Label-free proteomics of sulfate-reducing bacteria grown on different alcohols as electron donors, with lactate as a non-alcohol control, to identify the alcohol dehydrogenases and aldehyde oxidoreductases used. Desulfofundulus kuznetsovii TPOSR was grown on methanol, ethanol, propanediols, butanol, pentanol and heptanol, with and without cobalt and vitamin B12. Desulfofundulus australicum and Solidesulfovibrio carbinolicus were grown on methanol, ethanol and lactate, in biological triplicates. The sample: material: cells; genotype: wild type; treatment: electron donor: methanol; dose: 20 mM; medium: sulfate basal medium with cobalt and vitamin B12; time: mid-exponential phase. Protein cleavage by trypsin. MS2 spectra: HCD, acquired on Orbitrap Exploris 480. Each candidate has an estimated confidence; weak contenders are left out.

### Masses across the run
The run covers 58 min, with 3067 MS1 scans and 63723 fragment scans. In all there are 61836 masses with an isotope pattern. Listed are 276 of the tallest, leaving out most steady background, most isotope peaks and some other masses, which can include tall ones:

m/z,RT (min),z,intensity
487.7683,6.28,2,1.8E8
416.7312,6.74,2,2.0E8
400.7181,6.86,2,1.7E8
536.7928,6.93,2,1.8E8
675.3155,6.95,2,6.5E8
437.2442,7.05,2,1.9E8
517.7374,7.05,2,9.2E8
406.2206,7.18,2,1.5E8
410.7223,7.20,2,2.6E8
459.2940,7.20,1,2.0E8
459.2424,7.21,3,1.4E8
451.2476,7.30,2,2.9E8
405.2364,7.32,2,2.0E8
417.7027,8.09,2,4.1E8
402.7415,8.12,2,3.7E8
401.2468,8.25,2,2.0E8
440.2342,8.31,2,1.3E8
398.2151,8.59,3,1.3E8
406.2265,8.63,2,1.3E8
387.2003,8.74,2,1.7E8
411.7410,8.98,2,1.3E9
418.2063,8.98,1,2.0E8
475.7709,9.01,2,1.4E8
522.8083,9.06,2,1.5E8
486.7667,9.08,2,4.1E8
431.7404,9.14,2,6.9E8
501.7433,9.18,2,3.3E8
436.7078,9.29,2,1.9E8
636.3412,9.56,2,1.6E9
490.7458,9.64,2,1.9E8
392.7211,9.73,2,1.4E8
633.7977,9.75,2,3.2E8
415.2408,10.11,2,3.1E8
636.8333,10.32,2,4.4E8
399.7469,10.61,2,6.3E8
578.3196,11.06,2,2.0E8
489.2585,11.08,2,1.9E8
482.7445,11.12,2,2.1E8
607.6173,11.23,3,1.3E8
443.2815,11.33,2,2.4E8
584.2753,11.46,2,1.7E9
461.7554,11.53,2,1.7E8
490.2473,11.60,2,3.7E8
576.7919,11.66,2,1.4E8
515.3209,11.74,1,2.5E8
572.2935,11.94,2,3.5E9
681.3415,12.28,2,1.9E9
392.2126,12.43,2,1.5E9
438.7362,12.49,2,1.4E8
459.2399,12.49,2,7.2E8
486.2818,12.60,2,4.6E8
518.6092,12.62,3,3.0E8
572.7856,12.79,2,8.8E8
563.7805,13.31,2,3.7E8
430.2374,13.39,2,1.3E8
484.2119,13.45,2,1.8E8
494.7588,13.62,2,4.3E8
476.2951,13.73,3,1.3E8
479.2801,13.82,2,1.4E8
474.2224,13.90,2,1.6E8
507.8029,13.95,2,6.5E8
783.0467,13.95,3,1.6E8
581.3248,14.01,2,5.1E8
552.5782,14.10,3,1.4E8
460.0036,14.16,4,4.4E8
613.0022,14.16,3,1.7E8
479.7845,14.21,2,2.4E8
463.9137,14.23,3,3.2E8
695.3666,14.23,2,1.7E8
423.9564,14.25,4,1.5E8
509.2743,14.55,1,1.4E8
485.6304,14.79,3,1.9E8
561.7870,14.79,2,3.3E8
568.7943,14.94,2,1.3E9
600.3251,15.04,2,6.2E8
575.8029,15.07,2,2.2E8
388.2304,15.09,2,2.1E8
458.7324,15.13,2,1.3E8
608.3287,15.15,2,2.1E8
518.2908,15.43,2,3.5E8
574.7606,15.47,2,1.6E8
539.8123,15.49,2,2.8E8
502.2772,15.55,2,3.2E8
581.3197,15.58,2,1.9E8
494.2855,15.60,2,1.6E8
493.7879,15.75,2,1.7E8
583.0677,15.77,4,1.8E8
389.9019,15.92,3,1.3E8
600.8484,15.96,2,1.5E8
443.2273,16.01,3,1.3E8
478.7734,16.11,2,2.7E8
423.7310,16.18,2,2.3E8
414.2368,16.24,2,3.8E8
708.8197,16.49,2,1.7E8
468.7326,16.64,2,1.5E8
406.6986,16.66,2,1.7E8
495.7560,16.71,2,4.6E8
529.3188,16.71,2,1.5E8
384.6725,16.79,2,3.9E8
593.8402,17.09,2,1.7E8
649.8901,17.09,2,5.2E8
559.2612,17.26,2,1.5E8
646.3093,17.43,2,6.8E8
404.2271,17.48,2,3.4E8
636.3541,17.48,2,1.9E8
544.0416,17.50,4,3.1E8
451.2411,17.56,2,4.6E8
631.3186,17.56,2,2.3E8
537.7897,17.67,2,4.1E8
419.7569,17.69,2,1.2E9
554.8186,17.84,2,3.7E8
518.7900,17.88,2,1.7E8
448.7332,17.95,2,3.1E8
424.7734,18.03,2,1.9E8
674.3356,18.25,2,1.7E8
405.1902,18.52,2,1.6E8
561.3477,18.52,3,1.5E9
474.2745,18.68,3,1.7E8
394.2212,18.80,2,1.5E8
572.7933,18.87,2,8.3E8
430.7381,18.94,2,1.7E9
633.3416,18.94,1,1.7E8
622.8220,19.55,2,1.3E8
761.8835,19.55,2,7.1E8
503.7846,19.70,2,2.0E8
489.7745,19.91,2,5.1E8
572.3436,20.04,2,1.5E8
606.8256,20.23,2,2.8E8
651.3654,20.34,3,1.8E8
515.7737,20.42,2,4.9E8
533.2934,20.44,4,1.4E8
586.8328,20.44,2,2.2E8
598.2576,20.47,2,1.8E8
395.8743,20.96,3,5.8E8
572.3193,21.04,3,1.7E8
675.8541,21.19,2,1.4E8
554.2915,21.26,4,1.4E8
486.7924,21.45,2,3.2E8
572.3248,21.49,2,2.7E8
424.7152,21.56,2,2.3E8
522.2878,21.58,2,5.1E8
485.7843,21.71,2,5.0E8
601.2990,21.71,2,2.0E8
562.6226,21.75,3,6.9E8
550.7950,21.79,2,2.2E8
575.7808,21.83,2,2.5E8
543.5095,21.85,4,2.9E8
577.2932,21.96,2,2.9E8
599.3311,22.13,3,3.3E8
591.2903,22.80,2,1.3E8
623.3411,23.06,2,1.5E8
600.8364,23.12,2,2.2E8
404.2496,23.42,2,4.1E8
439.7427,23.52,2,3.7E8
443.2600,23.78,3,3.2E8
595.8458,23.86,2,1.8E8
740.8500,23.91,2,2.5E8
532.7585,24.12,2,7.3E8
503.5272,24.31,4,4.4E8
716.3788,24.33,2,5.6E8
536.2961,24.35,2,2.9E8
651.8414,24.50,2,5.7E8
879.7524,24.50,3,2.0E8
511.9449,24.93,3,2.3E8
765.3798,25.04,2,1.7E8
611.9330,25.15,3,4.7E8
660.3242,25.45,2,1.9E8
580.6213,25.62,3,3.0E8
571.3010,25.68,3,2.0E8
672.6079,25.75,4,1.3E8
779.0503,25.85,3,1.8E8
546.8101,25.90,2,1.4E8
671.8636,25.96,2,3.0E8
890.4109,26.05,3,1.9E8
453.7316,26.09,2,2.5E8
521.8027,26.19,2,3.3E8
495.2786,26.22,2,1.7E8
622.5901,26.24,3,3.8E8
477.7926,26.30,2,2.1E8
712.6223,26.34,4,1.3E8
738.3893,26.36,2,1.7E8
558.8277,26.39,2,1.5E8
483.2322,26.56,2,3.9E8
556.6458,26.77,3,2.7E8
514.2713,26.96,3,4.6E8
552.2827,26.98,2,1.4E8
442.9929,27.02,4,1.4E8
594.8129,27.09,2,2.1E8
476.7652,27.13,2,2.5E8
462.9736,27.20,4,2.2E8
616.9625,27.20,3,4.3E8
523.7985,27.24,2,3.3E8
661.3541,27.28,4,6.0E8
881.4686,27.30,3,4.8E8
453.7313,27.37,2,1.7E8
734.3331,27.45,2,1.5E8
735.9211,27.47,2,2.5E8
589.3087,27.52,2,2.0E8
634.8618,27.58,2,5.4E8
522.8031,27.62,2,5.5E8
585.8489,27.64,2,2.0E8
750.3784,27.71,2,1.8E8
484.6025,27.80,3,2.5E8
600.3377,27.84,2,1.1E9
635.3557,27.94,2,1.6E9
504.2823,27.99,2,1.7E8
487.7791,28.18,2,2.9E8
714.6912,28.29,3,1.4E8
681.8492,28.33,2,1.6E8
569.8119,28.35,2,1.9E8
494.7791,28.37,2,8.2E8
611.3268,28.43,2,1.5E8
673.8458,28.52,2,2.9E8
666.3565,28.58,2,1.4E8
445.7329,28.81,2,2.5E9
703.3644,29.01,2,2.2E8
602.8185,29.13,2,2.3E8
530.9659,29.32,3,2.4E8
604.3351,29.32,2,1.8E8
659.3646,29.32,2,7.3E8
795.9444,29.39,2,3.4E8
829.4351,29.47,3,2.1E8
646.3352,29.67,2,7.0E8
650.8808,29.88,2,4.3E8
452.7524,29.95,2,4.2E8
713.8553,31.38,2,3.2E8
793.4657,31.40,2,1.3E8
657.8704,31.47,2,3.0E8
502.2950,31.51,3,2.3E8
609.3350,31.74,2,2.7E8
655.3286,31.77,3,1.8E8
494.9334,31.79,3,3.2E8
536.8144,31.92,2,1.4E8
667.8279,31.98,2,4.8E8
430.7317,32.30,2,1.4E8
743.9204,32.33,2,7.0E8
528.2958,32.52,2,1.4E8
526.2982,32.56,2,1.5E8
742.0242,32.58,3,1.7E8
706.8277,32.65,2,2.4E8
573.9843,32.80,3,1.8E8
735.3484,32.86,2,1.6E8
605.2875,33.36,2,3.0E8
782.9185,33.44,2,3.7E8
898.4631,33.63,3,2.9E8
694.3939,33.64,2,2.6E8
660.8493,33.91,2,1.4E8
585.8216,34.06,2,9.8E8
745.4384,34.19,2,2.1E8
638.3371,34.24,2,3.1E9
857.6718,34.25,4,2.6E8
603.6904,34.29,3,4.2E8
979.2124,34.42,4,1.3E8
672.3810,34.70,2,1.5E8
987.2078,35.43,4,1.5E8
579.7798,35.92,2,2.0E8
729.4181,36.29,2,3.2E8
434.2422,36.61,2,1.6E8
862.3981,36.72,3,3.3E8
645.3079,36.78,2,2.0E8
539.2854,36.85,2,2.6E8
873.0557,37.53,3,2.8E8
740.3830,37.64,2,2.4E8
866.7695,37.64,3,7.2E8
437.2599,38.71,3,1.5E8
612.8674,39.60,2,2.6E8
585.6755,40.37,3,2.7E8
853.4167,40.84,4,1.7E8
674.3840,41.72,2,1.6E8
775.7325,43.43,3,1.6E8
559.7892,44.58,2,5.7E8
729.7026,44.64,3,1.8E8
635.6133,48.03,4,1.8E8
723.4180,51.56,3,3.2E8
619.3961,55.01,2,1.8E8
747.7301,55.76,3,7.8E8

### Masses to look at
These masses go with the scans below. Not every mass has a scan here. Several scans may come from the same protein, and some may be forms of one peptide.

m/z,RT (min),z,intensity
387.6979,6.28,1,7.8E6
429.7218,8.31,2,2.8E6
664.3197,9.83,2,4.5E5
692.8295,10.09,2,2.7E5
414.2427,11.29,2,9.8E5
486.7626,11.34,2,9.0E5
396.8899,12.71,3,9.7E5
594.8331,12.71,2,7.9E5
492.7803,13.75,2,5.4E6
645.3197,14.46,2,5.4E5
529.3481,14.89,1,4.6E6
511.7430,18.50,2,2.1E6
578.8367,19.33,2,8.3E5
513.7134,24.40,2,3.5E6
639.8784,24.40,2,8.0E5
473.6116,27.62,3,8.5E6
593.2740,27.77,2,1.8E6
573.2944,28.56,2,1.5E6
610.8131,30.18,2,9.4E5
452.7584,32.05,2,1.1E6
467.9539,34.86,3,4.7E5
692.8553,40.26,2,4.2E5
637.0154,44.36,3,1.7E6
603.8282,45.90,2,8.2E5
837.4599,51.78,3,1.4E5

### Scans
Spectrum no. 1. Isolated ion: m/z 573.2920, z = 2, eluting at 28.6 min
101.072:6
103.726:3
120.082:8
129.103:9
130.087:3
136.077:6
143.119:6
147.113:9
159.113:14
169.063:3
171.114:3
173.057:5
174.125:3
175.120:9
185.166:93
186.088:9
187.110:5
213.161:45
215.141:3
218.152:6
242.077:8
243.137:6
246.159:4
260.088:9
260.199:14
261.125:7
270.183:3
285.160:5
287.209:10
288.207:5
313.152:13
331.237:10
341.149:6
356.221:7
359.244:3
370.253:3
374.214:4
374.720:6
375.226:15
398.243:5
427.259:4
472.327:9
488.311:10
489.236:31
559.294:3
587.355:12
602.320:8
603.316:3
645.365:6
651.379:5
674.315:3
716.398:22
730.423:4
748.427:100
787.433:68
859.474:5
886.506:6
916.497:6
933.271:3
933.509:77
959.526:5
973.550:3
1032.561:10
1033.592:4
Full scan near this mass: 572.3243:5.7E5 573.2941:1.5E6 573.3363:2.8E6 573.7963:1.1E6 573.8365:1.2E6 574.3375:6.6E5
Top candidate: GDSVAEDLLAR
Est. probability: 90%
Marked peaks:
b2: 173.057
y1: 175.120
b3-H2O: 242.077
y2: 246.159
b3: 260.088
b4-H2O: 341.149
y3: 359.244
y4: 472.327
y5: 587.355
y6: 716.398
y7: 787.433
y8: 886.506
y9: 973.550
Likely interfering peptide: LVGQPYLDLK, charge 2, m/z 573.33; its peaks: y1 147.113, b2 213.161, y2 260.199, b3 270.183, y3 375.226, b4 398.243, y4 488.311, y5 651.379, y6 748.427, y8 933.509

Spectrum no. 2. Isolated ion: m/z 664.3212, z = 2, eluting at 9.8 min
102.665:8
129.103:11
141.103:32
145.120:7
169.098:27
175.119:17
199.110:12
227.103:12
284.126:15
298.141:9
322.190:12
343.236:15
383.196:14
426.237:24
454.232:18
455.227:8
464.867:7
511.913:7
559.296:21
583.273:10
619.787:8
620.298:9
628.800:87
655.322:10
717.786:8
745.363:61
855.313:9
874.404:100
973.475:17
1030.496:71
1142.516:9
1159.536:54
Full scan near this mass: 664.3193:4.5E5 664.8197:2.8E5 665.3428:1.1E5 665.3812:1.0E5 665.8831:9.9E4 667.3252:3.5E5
Top candidate: APEGVEGEQGQAR
Est. probability: 99%
Marked peaks:
a2: 141.103
b2: 169.098
y1: 175.119
int PE-CO: 199.110
int PE: 227.103
int PEG: 284.126
b3: 298.141
int PEGV: 383.196
a5: 426.237
b5: 454.232
y5: 559.296
b6: 583.273
y12(2+): 628.800
y7: 745.363
y8: 874.404
y9: 973.475
y10: 1030.496
y11-NH3: 1142.516
y11: 1159.536

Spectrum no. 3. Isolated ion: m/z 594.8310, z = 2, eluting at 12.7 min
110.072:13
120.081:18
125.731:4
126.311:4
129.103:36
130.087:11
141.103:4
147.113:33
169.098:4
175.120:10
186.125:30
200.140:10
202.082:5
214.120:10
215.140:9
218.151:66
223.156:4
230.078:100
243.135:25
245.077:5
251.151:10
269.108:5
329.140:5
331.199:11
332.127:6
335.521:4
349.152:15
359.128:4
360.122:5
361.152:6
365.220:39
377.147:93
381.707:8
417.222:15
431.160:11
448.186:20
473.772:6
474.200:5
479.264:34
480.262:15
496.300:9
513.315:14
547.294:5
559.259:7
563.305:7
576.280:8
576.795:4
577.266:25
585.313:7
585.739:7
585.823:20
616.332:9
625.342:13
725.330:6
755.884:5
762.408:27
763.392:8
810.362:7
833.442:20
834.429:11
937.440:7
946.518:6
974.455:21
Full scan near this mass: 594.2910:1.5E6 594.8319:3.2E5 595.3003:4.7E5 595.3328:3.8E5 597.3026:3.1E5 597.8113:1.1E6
Top candidate: ELIAHEHALR
Est. probability: 99%
Marked peaks:
Imm-H: 110.072
y1: 175.120
a2: 215.140
b2: 243.135
y6(2+): 381.707
y7(2+): 417.222
y8(2+): 473.772
y4-NH3: 479.264
y4: 496.300
precursor-H2O(2+): 585.823
y5: 625.342
y6: 762.408
y7: 833.442
y8: 946.518

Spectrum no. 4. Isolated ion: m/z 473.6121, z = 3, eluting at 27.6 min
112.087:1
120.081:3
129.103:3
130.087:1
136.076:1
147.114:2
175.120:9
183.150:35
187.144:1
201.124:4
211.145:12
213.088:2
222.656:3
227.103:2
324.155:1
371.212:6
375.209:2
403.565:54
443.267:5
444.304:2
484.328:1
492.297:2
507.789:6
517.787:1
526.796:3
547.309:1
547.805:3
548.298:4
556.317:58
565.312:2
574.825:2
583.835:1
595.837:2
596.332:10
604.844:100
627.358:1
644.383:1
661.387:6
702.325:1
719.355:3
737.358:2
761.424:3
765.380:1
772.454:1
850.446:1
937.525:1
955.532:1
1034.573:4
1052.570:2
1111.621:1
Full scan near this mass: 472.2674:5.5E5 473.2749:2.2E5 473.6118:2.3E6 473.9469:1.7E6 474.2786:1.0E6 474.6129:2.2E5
Top candidate: PLPPELQAELRR
Est. probability: 99%
Marked peaks:
Imm-R-NH3: 112.087
y1: 175.120
a2: 183.150
b2: 211.145
y3(2+): 222.656
int PE: 227.103
int PPE: 324.155
y9(3+): 371.212
y10(3+): 403.565
y7(2+): 443.267
y3: 444.304
y8(2+): 507.789
y9-H2O(2+): 547.309
y9-NH3(2+): 547.805
y9(2+): 556.317
y10-H2O(2+): 595.837
y10-NH3(2+): 596.332
y10(2+): 604.844
y5-NH3: 627.358
y5: 644.383
y11(2+): 661.387
y6: 772.454
y9: 1111.621

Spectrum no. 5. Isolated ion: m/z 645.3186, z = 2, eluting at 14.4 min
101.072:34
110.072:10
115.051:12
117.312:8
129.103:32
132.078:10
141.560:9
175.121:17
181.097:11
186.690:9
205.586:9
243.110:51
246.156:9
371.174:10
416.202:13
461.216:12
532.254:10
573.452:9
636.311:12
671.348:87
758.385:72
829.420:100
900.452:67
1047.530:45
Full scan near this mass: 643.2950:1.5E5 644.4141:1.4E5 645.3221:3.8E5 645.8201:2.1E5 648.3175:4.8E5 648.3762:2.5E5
Top candidate: GGQFAASPAEQAR
Est. probability: 99%
Marked peaks:
Imm-Q: 101.072
b2: 115.051
y1: 175.121
b3: 243.110
y2: 246.156
y7-NH3(2+): 371.174
b5: 461.216
b6: 532.254
precursor-H2O(2+): 636.311
y6: 671.348
y7: 758.385
y8: 829.420
y9: 900.452
y10: 1047.530

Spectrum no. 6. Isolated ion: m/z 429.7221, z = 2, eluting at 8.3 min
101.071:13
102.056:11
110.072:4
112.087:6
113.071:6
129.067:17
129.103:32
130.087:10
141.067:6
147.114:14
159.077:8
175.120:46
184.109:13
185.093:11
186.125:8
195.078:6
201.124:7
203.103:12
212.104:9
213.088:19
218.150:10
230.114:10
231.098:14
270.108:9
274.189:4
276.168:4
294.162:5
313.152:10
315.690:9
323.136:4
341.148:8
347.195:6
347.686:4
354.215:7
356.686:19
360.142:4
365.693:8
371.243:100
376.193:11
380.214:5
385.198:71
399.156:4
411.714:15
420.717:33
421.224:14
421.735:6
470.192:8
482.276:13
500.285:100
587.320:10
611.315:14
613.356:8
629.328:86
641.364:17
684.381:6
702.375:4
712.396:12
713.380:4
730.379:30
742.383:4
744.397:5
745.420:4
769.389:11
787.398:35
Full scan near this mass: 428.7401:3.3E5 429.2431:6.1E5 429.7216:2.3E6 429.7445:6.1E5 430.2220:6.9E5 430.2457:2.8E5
Top candidate: AGTEEPVR
Est. probability: 99%
Marked peaks:
a2: 101.071
Imm-E: 102.056
Imm-R-NH3: 112.087
b2: 129.067
int GT-H2O: 141.067
int GT: 159.077
y1: 175.120
int TE-CO: 203.103
b3-H2O: 212.104
int TE-H2O: 213.088
b3: 230.114
int TE: 231.098
y2: 274.189
b4-H2O: 341.148
y3-NH3: 354.215
y6-H2O(2+): 356.686
int TEE: 360.142
y6(2+): 365.693
y3: 371.243
y7-H2O(2+): 385.198
precursor-H2O(2+): 420.717
b5-H2O: 470.192
y4-H2O: 482.276
y4: 500.285
y5-H2O: 611.315
y5: 629.328
y6: 730.379
y7-H2O: 769.389
y7: 787.398

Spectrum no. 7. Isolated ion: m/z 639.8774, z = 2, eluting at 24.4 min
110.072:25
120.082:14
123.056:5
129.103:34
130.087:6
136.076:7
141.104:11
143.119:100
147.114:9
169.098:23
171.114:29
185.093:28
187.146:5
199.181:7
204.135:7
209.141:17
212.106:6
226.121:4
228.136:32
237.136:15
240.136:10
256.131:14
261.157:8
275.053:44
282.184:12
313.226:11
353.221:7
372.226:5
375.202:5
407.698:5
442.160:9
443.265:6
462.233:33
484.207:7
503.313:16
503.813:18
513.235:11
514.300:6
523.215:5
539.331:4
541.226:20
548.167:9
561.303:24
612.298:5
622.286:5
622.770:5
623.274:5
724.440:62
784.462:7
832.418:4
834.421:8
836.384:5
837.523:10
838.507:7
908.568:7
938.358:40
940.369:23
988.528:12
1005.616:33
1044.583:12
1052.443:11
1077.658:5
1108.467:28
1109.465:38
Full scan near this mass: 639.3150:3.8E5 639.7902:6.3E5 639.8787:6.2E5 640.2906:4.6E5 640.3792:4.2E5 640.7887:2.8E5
Top candidate: TTAPALPLAAGPAK
Est. probability: 99%
Marked peaks:
y1-H2O: 129.103
y1-NH3: 130.087
y1: 147.114
b2-H2O: 185.093
b3-H2O: 256.131
y4: 372.226
y5: 443.265
y11(2+): 503.313
y11(2+)+i: 503.813
y6: 514.300
y8: 724.440
y9: 837.523
y10: 908.568
y11: 1005.616

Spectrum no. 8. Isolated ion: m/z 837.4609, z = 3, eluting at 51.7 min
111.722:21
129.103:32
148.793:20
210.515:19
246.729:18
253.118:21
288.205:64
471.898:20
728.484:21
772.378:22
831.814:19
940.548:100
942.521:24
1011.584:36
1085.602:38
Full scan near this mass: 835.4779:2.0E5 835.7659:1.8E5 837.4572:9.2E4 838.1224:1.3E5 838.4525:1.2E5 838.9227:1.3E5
Top candidate: unidentified

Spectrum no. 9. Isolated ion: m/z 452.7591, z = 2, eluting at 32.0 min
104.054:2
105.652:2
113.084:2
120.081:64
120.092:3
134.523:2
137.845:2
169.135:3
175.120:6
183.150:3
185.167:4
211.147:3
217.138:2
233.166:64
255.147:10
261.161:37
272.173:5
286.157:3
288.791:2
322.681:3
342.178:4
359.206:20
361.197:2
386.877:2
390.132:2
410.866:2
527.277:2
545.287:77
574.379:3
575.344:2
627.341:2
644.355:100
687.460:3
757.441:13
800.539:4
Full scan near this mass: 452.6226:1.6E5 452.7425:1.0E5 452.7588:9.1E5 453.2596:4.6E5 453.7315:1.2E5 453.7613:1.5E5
Top candidate: FLVWSPR
Est. probability: 99%
Marked peaks:
Imm-F: 120.081
y1: 175.120
a2: 233.166
y2-NH3: 255.147
b2: 261.161
y2: 272.173
int VW: 286.157
y5(2+): 322.681
y3-NH3: 342.178
y3: 359.206
y4-H2O: 527.277
y4: 545.287
y5: 644.355
y6: 757.441

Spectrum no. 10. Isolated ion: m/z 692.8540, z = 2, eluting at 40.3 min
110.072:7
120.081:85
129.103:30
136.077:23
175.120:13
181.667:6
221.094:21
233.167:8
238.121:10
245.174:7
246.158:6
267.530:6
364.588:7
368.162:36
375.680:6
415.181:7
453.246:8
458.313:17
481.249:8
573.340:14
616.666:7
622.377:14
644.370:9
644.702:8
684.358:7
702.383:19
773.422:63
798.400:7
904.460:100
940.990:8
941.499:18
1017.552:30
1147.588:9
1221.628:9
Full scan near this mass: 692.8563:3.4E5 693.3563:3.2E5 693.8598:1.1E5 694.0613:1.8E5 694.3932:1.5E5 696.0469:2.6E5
Top candidate: YGFLMAEDVLAR
Est. probability: 99%
Marked peaks:
Imm-F: 120.081
Imm-Y: 136.077
y1: 175.120
b2: 221.094
y2: 246.158
b3: 368.162
y4: 458.313
b4: 481.249
y5: 573.340
y6: 702.383
y7: 773.422
y8: 904.460
y9: 1017.552
y10-NH3: 1147.588
y11: 1221.628

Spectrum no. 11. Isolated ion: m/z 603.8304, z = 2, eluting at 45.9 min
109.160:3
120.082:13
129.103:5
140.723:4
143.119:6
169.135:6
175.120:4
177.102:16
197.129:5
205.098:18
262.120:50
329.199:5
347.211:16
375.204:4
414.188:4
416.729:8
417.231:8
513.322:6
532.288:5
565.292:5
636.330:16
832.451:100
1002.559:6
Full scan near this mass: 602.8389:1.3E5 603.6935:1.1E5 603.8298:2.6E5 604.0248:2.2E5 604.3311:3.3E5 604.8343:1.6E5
Top candidate: GFGLPVAGWFR
Est. probability: 99%
Marked peaks:
Imm-F: 120.082
int PV-CO: 169.135
y1: 175.120
a2: 177.102
int PV: 197.129
b2: 205.098
b3: 262.120
a4: 347.211
b4: 375.204
y7(2+): 416.729
y7(2+)+i: 417.231
y4: 565.292
y5: 636.330
y7: 832.451
y9: 1002.559

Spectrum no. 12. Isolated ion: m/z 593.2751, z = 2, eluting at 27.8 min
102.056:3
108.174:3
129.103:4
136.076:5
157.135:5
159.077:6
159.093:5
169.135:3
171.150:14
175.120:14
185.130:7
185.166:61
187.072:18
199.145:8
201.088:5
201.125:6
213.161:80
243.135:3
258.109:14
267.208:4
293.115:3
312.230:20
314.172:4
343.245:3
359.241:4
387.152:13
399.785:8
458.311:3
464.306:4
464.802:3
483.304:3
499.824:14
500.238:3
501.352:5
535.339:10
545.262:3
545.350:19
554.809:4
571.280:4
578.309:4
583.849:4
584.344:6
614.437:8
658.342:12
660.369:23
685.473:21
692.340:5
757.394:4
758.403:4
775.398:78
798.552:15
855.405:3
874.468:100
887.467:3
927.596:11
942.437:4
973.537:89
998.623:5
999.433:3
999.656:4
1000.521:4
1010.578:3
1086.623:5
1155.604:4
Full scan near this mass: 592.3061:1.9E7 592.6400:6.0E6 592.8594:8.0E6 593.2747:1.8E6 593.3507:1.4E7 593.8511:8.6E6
Top candidate: WGSYFSPADR
Est. probability: 90%
Marked peaks:
Imm-Y: 136.076
Imm-W: 159.093
y1: 175.120
y9(2+): 500.238
y6: 692.340
y7: 855.405
y8: 942.437

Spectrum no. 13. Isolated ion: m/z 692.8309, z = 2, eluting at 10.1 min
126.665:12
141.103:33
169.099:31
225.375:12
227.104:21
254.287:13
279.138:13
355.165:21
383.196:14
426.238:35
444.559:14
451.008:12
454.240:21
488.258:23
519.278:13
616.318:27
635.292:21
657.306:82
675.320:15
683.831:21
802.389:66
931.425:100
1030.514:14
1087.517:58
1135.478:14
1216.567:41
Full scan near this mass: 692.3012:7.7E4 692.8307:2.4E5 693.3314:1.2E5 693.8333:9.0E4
Compared with scan 2, the neutral mass is about 57.02 Da heavier. Recurring here: scan 2's b2. Shifted by that mass: scan 2's b3 to 355.165 (b4 here), y5 to 616.318 (y6 here), y7 to 802.389 (y8 here), y8 to 931.425 (y9 here), y10 to 1087.517 (y11 here).
Top candidate: APEGVEGEQGQARG
Est. probability: 99%
Marked peaks:
a2: 141.103
b2: 169.099
int PE: 227.104
b4: 355.165
int PEGV: 383.196
y5: 488.258
y6: 616.318
y13(2+): 657.306
precursor-H2O(2+): 683.831
y8: 802.389
y9: 931.425
y11: 1087.517
y12: 1216.567

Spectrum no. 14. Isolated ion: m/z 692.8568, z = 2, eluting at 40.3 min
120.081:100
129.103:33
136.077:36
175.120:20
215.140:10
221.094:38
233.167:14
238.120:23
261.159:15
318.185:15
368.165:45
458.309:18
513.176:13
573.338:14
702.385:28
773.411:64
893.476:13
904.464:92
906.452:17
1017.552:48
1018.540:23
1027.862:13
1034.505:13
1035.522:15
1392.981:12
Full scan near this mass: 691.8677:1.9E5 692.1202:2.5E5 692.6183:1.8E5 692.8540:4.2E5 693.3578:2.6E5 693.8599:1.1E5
Same precursor as scan 10 and at about the same time. Recurring here: that scan's b3, y1, y4, y5, y6, y7, y8 and y9.
Top candidate: YGFLMAEDVLAR
Est. probability: 99%
Marked peaks:
Imm-F: 120.081
Imm-Y: 136.077
y1: 175.120
b2: 221.094
int FL-CO: 233.167
int FL: 261.159
int GFL: 318.185
b3: 368.165
y4: 458.309
y5: 573.338
y6: 702.385
y7: 773.411
y8: 904.464
y9: 1017.552

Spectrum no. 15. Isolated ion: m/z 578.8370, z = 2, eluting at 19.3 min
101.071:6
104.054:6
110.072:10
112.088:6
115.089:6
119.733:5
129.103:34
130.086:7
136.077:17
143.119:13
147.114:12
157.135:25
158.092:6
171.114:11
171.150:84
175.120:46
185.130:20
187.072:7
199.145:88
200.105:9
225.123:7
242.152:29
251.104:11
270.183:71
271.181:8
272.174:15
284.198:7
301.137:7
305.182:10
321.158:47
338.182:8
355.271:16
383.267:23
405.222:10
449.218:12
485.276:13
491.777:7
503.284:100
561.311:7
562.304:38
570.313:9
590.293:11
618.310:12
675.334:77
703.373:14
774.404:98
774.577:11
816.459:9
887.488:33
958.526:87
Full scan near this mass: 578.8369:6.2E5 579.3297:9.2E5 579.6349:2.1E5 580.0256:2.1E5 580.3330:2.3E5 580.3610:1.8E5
Top candidate: VVAIVGDPTTGK
Est. probability: 99%
Marked peaks:
y1-H2O: 129.103
y1-NH3: 130.086
int VA-CO: 143.119
y1: 147.114
int AI-CO: 157.135
int VA: 171.114
a2: 171.150
int AI: 185.130
b2: 199.145
b3: 270.183
int VAI: 284.198
y3: 305.182
a4: 355.271
b4: 383.267
y5-H2O: 485.276
y5: 503.284
y6: 618.310
y7: 675.334
y8: 774.404
y9: 887.488
y10: 958.526

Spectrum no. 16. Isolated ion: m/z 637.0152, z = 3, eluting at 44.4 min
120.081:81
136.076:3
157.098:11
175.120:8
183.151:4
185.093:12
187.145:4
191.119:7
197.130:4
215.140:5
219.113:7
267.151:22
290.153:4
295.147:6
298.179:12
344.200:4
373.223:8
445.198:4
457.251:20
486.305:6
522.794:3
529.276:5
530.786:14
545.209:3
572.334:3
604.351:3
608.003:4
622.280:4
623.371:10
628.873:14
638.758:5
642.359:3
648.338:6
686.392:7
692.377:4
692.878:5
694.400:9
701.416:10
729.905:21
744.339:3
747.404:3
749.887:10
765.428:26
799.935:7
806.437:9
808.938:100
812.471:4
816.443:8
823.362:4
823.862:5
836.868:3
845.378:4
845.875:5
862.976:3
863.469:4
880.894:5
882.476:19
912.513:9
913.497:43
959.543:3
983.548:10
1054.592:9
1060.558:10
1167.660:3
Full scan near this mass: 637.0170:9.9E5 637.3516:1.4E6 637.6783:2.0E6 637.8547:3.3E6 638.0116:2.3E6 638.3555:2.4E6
Top candidate: SPLLDSELAAFAAHLPTR
Est. probability: 99%
Marked peaks:
Imm-F: 120.081
a2: 157.098
y1: 175.120
b2: 185.093
int AAF: 290.153
b3: 298.179
y3: 373.223
int LDSE: 445.198
y4: 486.305
y17(3+): 608.003
y5: 623.371
y13(2+): 692.377
y13(2+)+i: 692.878
y6: 694.400
y14(2+): 749.887
y15(2+): 806.437
y16(2+): 862.976
y8: 912.513
y9: 983.548
y10: 1054.592
y11: 1167.660
Likely interfering peptide: LSLFGLLPADAR, charge 2, m/z 636.87; its peaks: y5 529.276, y6 642.359, y8 812.471, y9 959.543

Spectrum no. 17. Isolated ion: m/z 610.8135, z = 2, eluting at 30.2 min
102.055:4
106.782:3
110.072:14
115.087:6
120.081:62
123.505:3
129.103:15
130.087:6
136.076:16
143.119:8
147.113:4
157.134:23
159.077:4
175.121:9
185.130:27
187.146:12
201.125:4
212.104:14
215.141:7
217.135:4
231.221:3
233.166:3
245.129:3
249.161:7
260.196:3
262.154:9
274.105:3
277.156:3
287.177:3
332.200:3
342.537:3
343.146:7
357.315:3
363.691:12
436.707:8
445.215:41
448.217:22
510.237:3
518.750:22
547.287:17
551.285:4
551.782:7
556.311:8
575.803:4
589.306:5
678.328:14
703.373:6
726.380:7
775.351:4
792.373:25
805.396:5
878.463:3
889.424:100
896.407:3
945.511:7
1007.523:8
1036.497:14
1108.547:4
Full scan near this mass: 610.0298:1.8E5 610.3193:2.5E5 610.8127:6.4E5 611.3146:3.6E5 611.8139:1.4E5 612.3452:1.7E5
Top candidate: ALFPNMVGESR
Est. probability: 99%
Marked peaks:
Imm-E: 102.055
Imm-F: 120.081
a2: 157.134
y1: 175.121
b2: 185.130
int PN: 212.104
y2-NH3: 245.129
y2: 262.154
int GES: 274.105
b3: 332.200
int PNM: 343.146
y8-NH3(2+): 436.707
y8(2+): 445.215
y4: 448.217
y9-NH3(2+): 510.237
y9(2+): 518.750
y5: 547.287
y6: 678.328
y7-NH3: 775.351
y7: 792.373
y8: 889.424
y9: 1036.497

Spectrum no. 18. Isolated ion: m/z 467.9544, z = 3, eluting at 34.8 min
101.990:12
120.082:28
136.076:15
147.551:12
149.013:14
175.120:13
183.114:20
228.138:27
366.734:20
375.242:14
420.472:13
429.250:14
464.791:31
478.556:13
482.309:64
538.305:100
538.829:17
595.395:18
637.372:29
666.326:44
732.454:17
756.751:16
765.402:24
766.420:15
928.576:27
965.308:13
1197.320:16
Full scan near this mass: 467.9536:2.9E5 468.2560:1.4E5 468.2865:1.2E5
Top candidate: LNVFPVHLPPLR
Est. probability: 99%
Marked peaks:
Imm-F: 120.082
y1: 175.120
b2: 228.138
y6(2+): 366.734
y8(2+): 464.791
y4: 482.309
y5: 595.395
y6: 732.454
y8: 928.576

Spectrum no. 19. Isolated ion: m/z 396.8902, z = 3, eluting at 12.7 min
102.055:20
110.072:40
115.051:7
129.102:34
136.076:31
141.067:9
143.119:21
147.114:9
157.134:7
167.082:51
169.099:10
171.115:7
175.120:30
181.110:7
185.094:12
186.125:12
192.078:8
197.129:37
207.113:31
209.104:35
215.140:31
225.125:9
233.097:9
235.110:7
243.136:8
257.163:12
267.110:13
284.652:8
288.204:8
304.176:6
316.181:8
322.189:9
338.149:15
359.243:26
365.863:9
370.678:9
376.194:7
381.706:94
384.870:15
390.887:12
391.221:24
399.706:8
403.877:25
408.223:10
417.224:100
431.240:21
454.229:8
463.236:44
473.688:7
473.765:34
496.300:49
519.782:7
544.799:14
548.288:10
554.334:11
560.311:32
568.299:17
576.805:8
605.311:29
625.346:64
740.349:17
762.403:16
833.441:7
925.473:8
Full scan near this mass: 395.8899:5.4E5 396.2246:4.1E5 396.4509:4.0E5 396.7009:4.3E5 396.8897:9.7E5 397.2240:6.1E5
The same neutral mass as scan 3, in a different charge state and at about the same time. The peaks in common include that scan's y1, y4, y5, y6, y6(2+), y7, y7(2+) and y8(2+).
Top candidate: ELIAHEHALR
Est. probability: 99%
Marked peaks:
a1: 102.055
Imm-H: 110.072
y1: 175.120
int AH-CO: 181.110
int AH: 209.104
a2: 215.140
b2-H2O: 225.125
b2: 243.136
int HE: 267.110
y2: 288.204
y8(3+): 316.181
int IAH: 322.189
int AHE: 338.149
y3: 359.243
y6(2+): 381.706
precursor-H2O(3+): 390.887
y7-H2O(2+): 408.223
y7(2+): 417.224
y8(2+): 473.765
y4: 496.300
y5: 625.346
y6: 762.403
y7: 833.441

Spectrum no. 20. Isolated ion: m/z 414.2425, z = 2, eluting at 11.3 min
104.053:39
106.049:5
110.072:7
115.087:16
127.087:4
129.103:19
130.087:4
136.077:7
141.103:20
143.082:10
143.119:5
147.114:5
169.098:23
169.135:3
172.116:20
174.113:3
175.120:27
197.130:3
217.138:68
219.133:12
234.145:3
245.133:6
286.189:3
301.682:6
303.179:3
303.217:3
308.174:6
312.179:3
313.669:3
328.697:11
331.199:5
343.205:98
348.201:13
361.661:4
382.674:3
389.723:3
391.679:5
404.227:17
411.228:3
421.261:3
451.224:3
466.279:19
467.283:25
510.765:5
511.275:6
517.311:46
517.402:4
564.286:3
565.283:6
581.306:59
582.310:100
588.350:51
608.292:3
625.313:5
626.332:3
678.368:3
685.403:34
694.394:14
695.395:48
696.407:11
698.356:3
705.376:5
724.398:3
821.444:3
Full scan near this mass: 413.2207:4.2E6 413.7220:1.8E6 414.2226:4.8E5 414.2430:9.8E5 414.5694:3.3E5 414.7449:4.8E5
Top candidate: AAPALTQR
Est. probability: 99%
Marked peaks:
a2: 115.087
b2: 143.082
y1: 175.120
y2: 303.179
y6(2+): 343.205
y3: 404.227
y4: 517.311
y5: 588.350
y6: 685.403

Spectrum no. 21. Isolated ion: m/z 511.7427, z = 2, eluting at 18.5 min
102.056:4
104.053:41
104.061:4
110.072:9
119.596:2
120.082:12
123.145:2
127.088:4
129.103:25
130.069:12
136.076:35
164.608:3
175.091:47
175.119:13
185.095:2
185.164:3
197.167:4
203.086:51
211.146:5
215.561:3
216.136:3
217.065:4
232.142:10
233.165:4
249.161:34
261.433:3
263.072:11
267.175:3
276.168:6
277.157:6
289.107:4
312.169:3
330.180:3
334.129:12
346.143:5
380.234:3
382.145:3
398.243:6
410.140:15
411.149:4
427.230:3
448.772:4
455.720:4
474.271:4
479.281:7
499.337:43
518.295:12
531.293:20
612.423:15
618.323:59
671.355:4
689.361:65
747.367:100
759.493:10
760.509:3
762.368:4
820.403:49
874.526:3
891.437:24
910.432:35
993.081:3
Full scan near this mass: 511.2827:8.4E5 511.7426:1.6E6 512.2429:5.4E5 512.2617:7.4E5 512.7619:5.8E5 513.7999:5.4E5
Top candidate: MAMASGLEGR
Est. probability: 99%
Marked peaks:
Imm-E: 102.056
Imm-M: 104.053
a2: 175.091
y1: 175.119
b2: 203.086
y2: 232.142
b3: 334.129
y4: 474.271
y5: 531.293
y6: 618.323
y7-H2O: 671.355
y7: 689.361
y8: 820.403
y9: 891.437
Likely interfering peptide: M(ox)DFLPVKR, charge 2, m/z 511.28; its peaks: b2 263.072, b3 410.140, y4 499.337, y5 612.423, y6 759.493

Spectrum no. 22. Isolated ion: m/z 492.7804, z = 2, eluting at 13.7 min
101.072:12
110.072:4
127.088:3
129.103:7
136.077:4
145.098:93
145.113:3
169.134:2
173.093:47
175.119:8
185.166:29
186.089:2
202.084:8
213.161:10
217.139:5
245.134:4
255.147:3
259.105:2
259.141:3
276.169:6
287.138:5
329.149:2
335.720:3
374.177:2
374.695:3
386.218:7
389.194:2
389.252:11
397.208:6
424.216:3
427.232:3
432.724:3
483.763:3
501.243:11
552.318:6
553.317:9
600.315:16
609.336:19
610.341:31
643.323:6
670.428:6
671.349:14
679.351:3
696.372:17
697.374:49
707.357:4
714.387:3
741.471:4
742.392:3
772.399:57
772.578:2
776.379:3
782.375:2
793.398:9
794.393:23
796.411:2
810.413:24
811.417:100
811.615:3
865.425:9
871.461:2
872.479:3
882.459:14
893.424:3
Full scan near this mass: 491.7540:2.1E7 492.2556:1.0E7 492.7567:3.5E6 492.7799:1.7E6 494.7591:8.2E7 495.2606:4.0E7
Top candidate: LVTAVDNPR
Est. probability: 99%
Marked peaks:
y1: 175.119
a2: 185.166
b2: 213.161
y2-NH3: 255.147
int VDN: 329.149
y3: 386.218
y8-H2O(2+): 427.232
y4: 501.243
y5: 600.315
y6: 671.349
y7: 772.399
y8: 871.461

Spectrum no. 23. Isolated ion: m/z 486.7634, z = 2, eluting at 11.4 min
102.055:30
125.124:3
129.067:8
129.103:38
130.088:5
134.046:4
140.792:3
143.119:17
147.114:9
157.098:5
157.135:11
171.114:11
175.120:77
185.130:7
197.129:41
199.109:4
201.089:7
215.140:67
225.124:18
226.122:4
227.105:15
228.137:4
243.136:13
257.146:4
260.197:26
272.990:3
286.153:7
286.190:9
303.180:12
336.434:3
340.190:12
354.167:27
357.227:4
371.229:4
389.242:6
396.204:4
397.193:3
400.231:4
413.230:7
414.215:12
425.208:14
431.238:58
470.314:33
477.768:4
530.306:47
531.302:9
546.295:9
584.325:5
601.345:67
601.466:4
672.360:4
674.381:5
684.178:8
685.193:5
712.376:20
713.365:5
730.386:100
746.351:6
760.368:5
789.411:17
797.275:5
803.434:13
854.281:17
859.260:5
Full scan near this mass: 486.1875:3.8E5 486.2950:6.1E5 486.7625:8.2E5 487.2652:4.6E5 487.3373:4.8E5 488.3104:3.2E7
Top candidate: EIEAVQQR
Est. probability: 99%
Marked peaks:
a1: 102.055
int AV-CO: 143.119
int AV: 171.114
y1: 175.120
int EA: 201.089
a2: 215.140
b2-H2O: 225.124
int VQ: 228.137
b2: 243.136
y4-NH3(2+): 257.146
y2-NH3: 286.153
y2: 303.180
b3-H2O: 354.167
y7-H2O(2+): 413.230
y3-NH3: 414.215
b4-H2O: 425.208
y3: 431.238
y4: 530.306
y5: 601.345
y6-H2O: 712.376
y6-NH3: 713.365
y6: 730.386

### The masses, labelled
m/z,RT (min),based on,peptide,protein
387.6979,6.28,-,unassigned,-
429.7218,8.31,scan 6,AGTEEPVR,NADH-quinone oxidoreductase subunit NuoE (A0A4P6HQB7)
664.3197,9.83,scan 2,APEGVEGEQGQAR,tRNA nucleotidyltransferase (A0A4P6HM30)
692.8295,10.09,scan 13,APEGVEGEQGQARG,tRNA nucleotidyltransferase (A0A4P6HM30)
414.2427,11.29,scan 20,AAPALTQR,GGDEF domain-containing protein (A0A4P6HIU9)
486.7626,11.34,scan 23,EIEAVQQR,GGDEF domain-containing protein (A0A4P6HIU9)
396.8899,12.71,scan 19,ELIAHEHALR,GGDEF domain-containing protein (A0A4P6HIU9)
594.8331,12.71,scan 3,ELIAHEHALR,GGDEF domain-containing protein (A0A4P6HIU9)
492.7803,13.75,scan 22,LVTAVDNPR,NADH-quinone oxidoreductase subunit NuoE (A0A4P6HQB7)
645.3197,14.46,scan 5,GGQFAASPAEQAR,GGDEF domain-containing protein (A0A4P6HIU9)
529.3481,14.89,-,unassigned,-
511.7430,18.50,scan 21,MAMASGLEGR,asnB
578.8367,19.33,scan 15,VVAIVGDPTTGK,Branched-chain amino acid transport system substrate-binding protein (A0A1M6ADM6)
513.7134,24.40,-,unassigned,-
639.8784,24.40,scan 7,TTAPALPLAAGPAK,Sigma-54-dependent Fis family transcriptional regulator (A0A4P6HNL9)
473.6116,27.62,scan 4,PLPPELQAELRR,NADH-quinone oxidoreductase subunit NuoE (A0A4P6HQB7)
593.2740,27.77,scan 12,WGSYFSPADR,asnB
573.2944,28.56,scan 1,GDSVAEDLLAR,tRNA nucleotidyltransferase (A0A4P6HM30)
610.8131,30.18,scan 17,ALFPNMVGESR,Sigma-54-dependent Fis family transcriptional regulator (A0A4P6HNL9)
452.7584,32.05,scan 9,FLVWSPR,GGDEF domain-containing protein (A0A4P6HIU9)
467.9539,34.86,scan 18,LNVFPVHLPPLR,Sigma-54-dependent Fis family transcriptional regulator (A0A4P6HNL9)
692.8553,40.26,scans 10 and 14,YGFLMAEDVLAR,GGDEF domain-containing protein (A0A4P6HIU9)
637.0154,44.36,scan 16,SPLLDSELAAFAAHLPTR,asnB
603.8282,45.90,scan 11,GFGLPVAGWFR,asnB
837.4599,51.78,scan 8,unassigned,-

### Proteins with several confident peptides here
- Scans 1, 2 and 13: 3 peptides of tRNA nucleotidyltransferase (C3Y92_12900, A0A4P6HM30, Solidesulfovibrio carbinolicus). These scans cover residues 63-73 and 378-391 of its 391 residues.
- Scans 3, 5, 9, 10, 14, 19, 20 and 23: 6 peptides of GGDEF domain-containing protein (C3Y92_04205, A0A4P6HIU9, Solidesulfovibrio carbinolicus). These scans cover residues 2-19, 131-138, 175-186, 263-275 and 334-340 of its 799 residues.
- Scans 4, 6 and 22: 3 peptides of NADH-quinone oxidoreductase subunit NuoE (C3Y92_14355, A0A4P6HQB7, Solidesulfovibrio carbinolicus). These scans cover residues 3-23 and 157-164 of its 166 residues.
- Scans 7, 17 and 18: 3 peptides of Sigma-54-dependent Fis family transcriptional regulator (C3Y92_17035, A0A4P6HNL9, Solidesulfovibrio carbinolicus). These scans cover residues 76-89, 117-127 and 283-294 of its 441 residues.
- Scans 11, 12, 16 and 21: 4 peptides of asparagine synthase (glutamine-hydrolyzing) (asnB, A0A4P6HG57, Solidesulfovibrio carbinolicus). These scans cover residues 442-451, 508-535 and 566-576 of its 634 residues.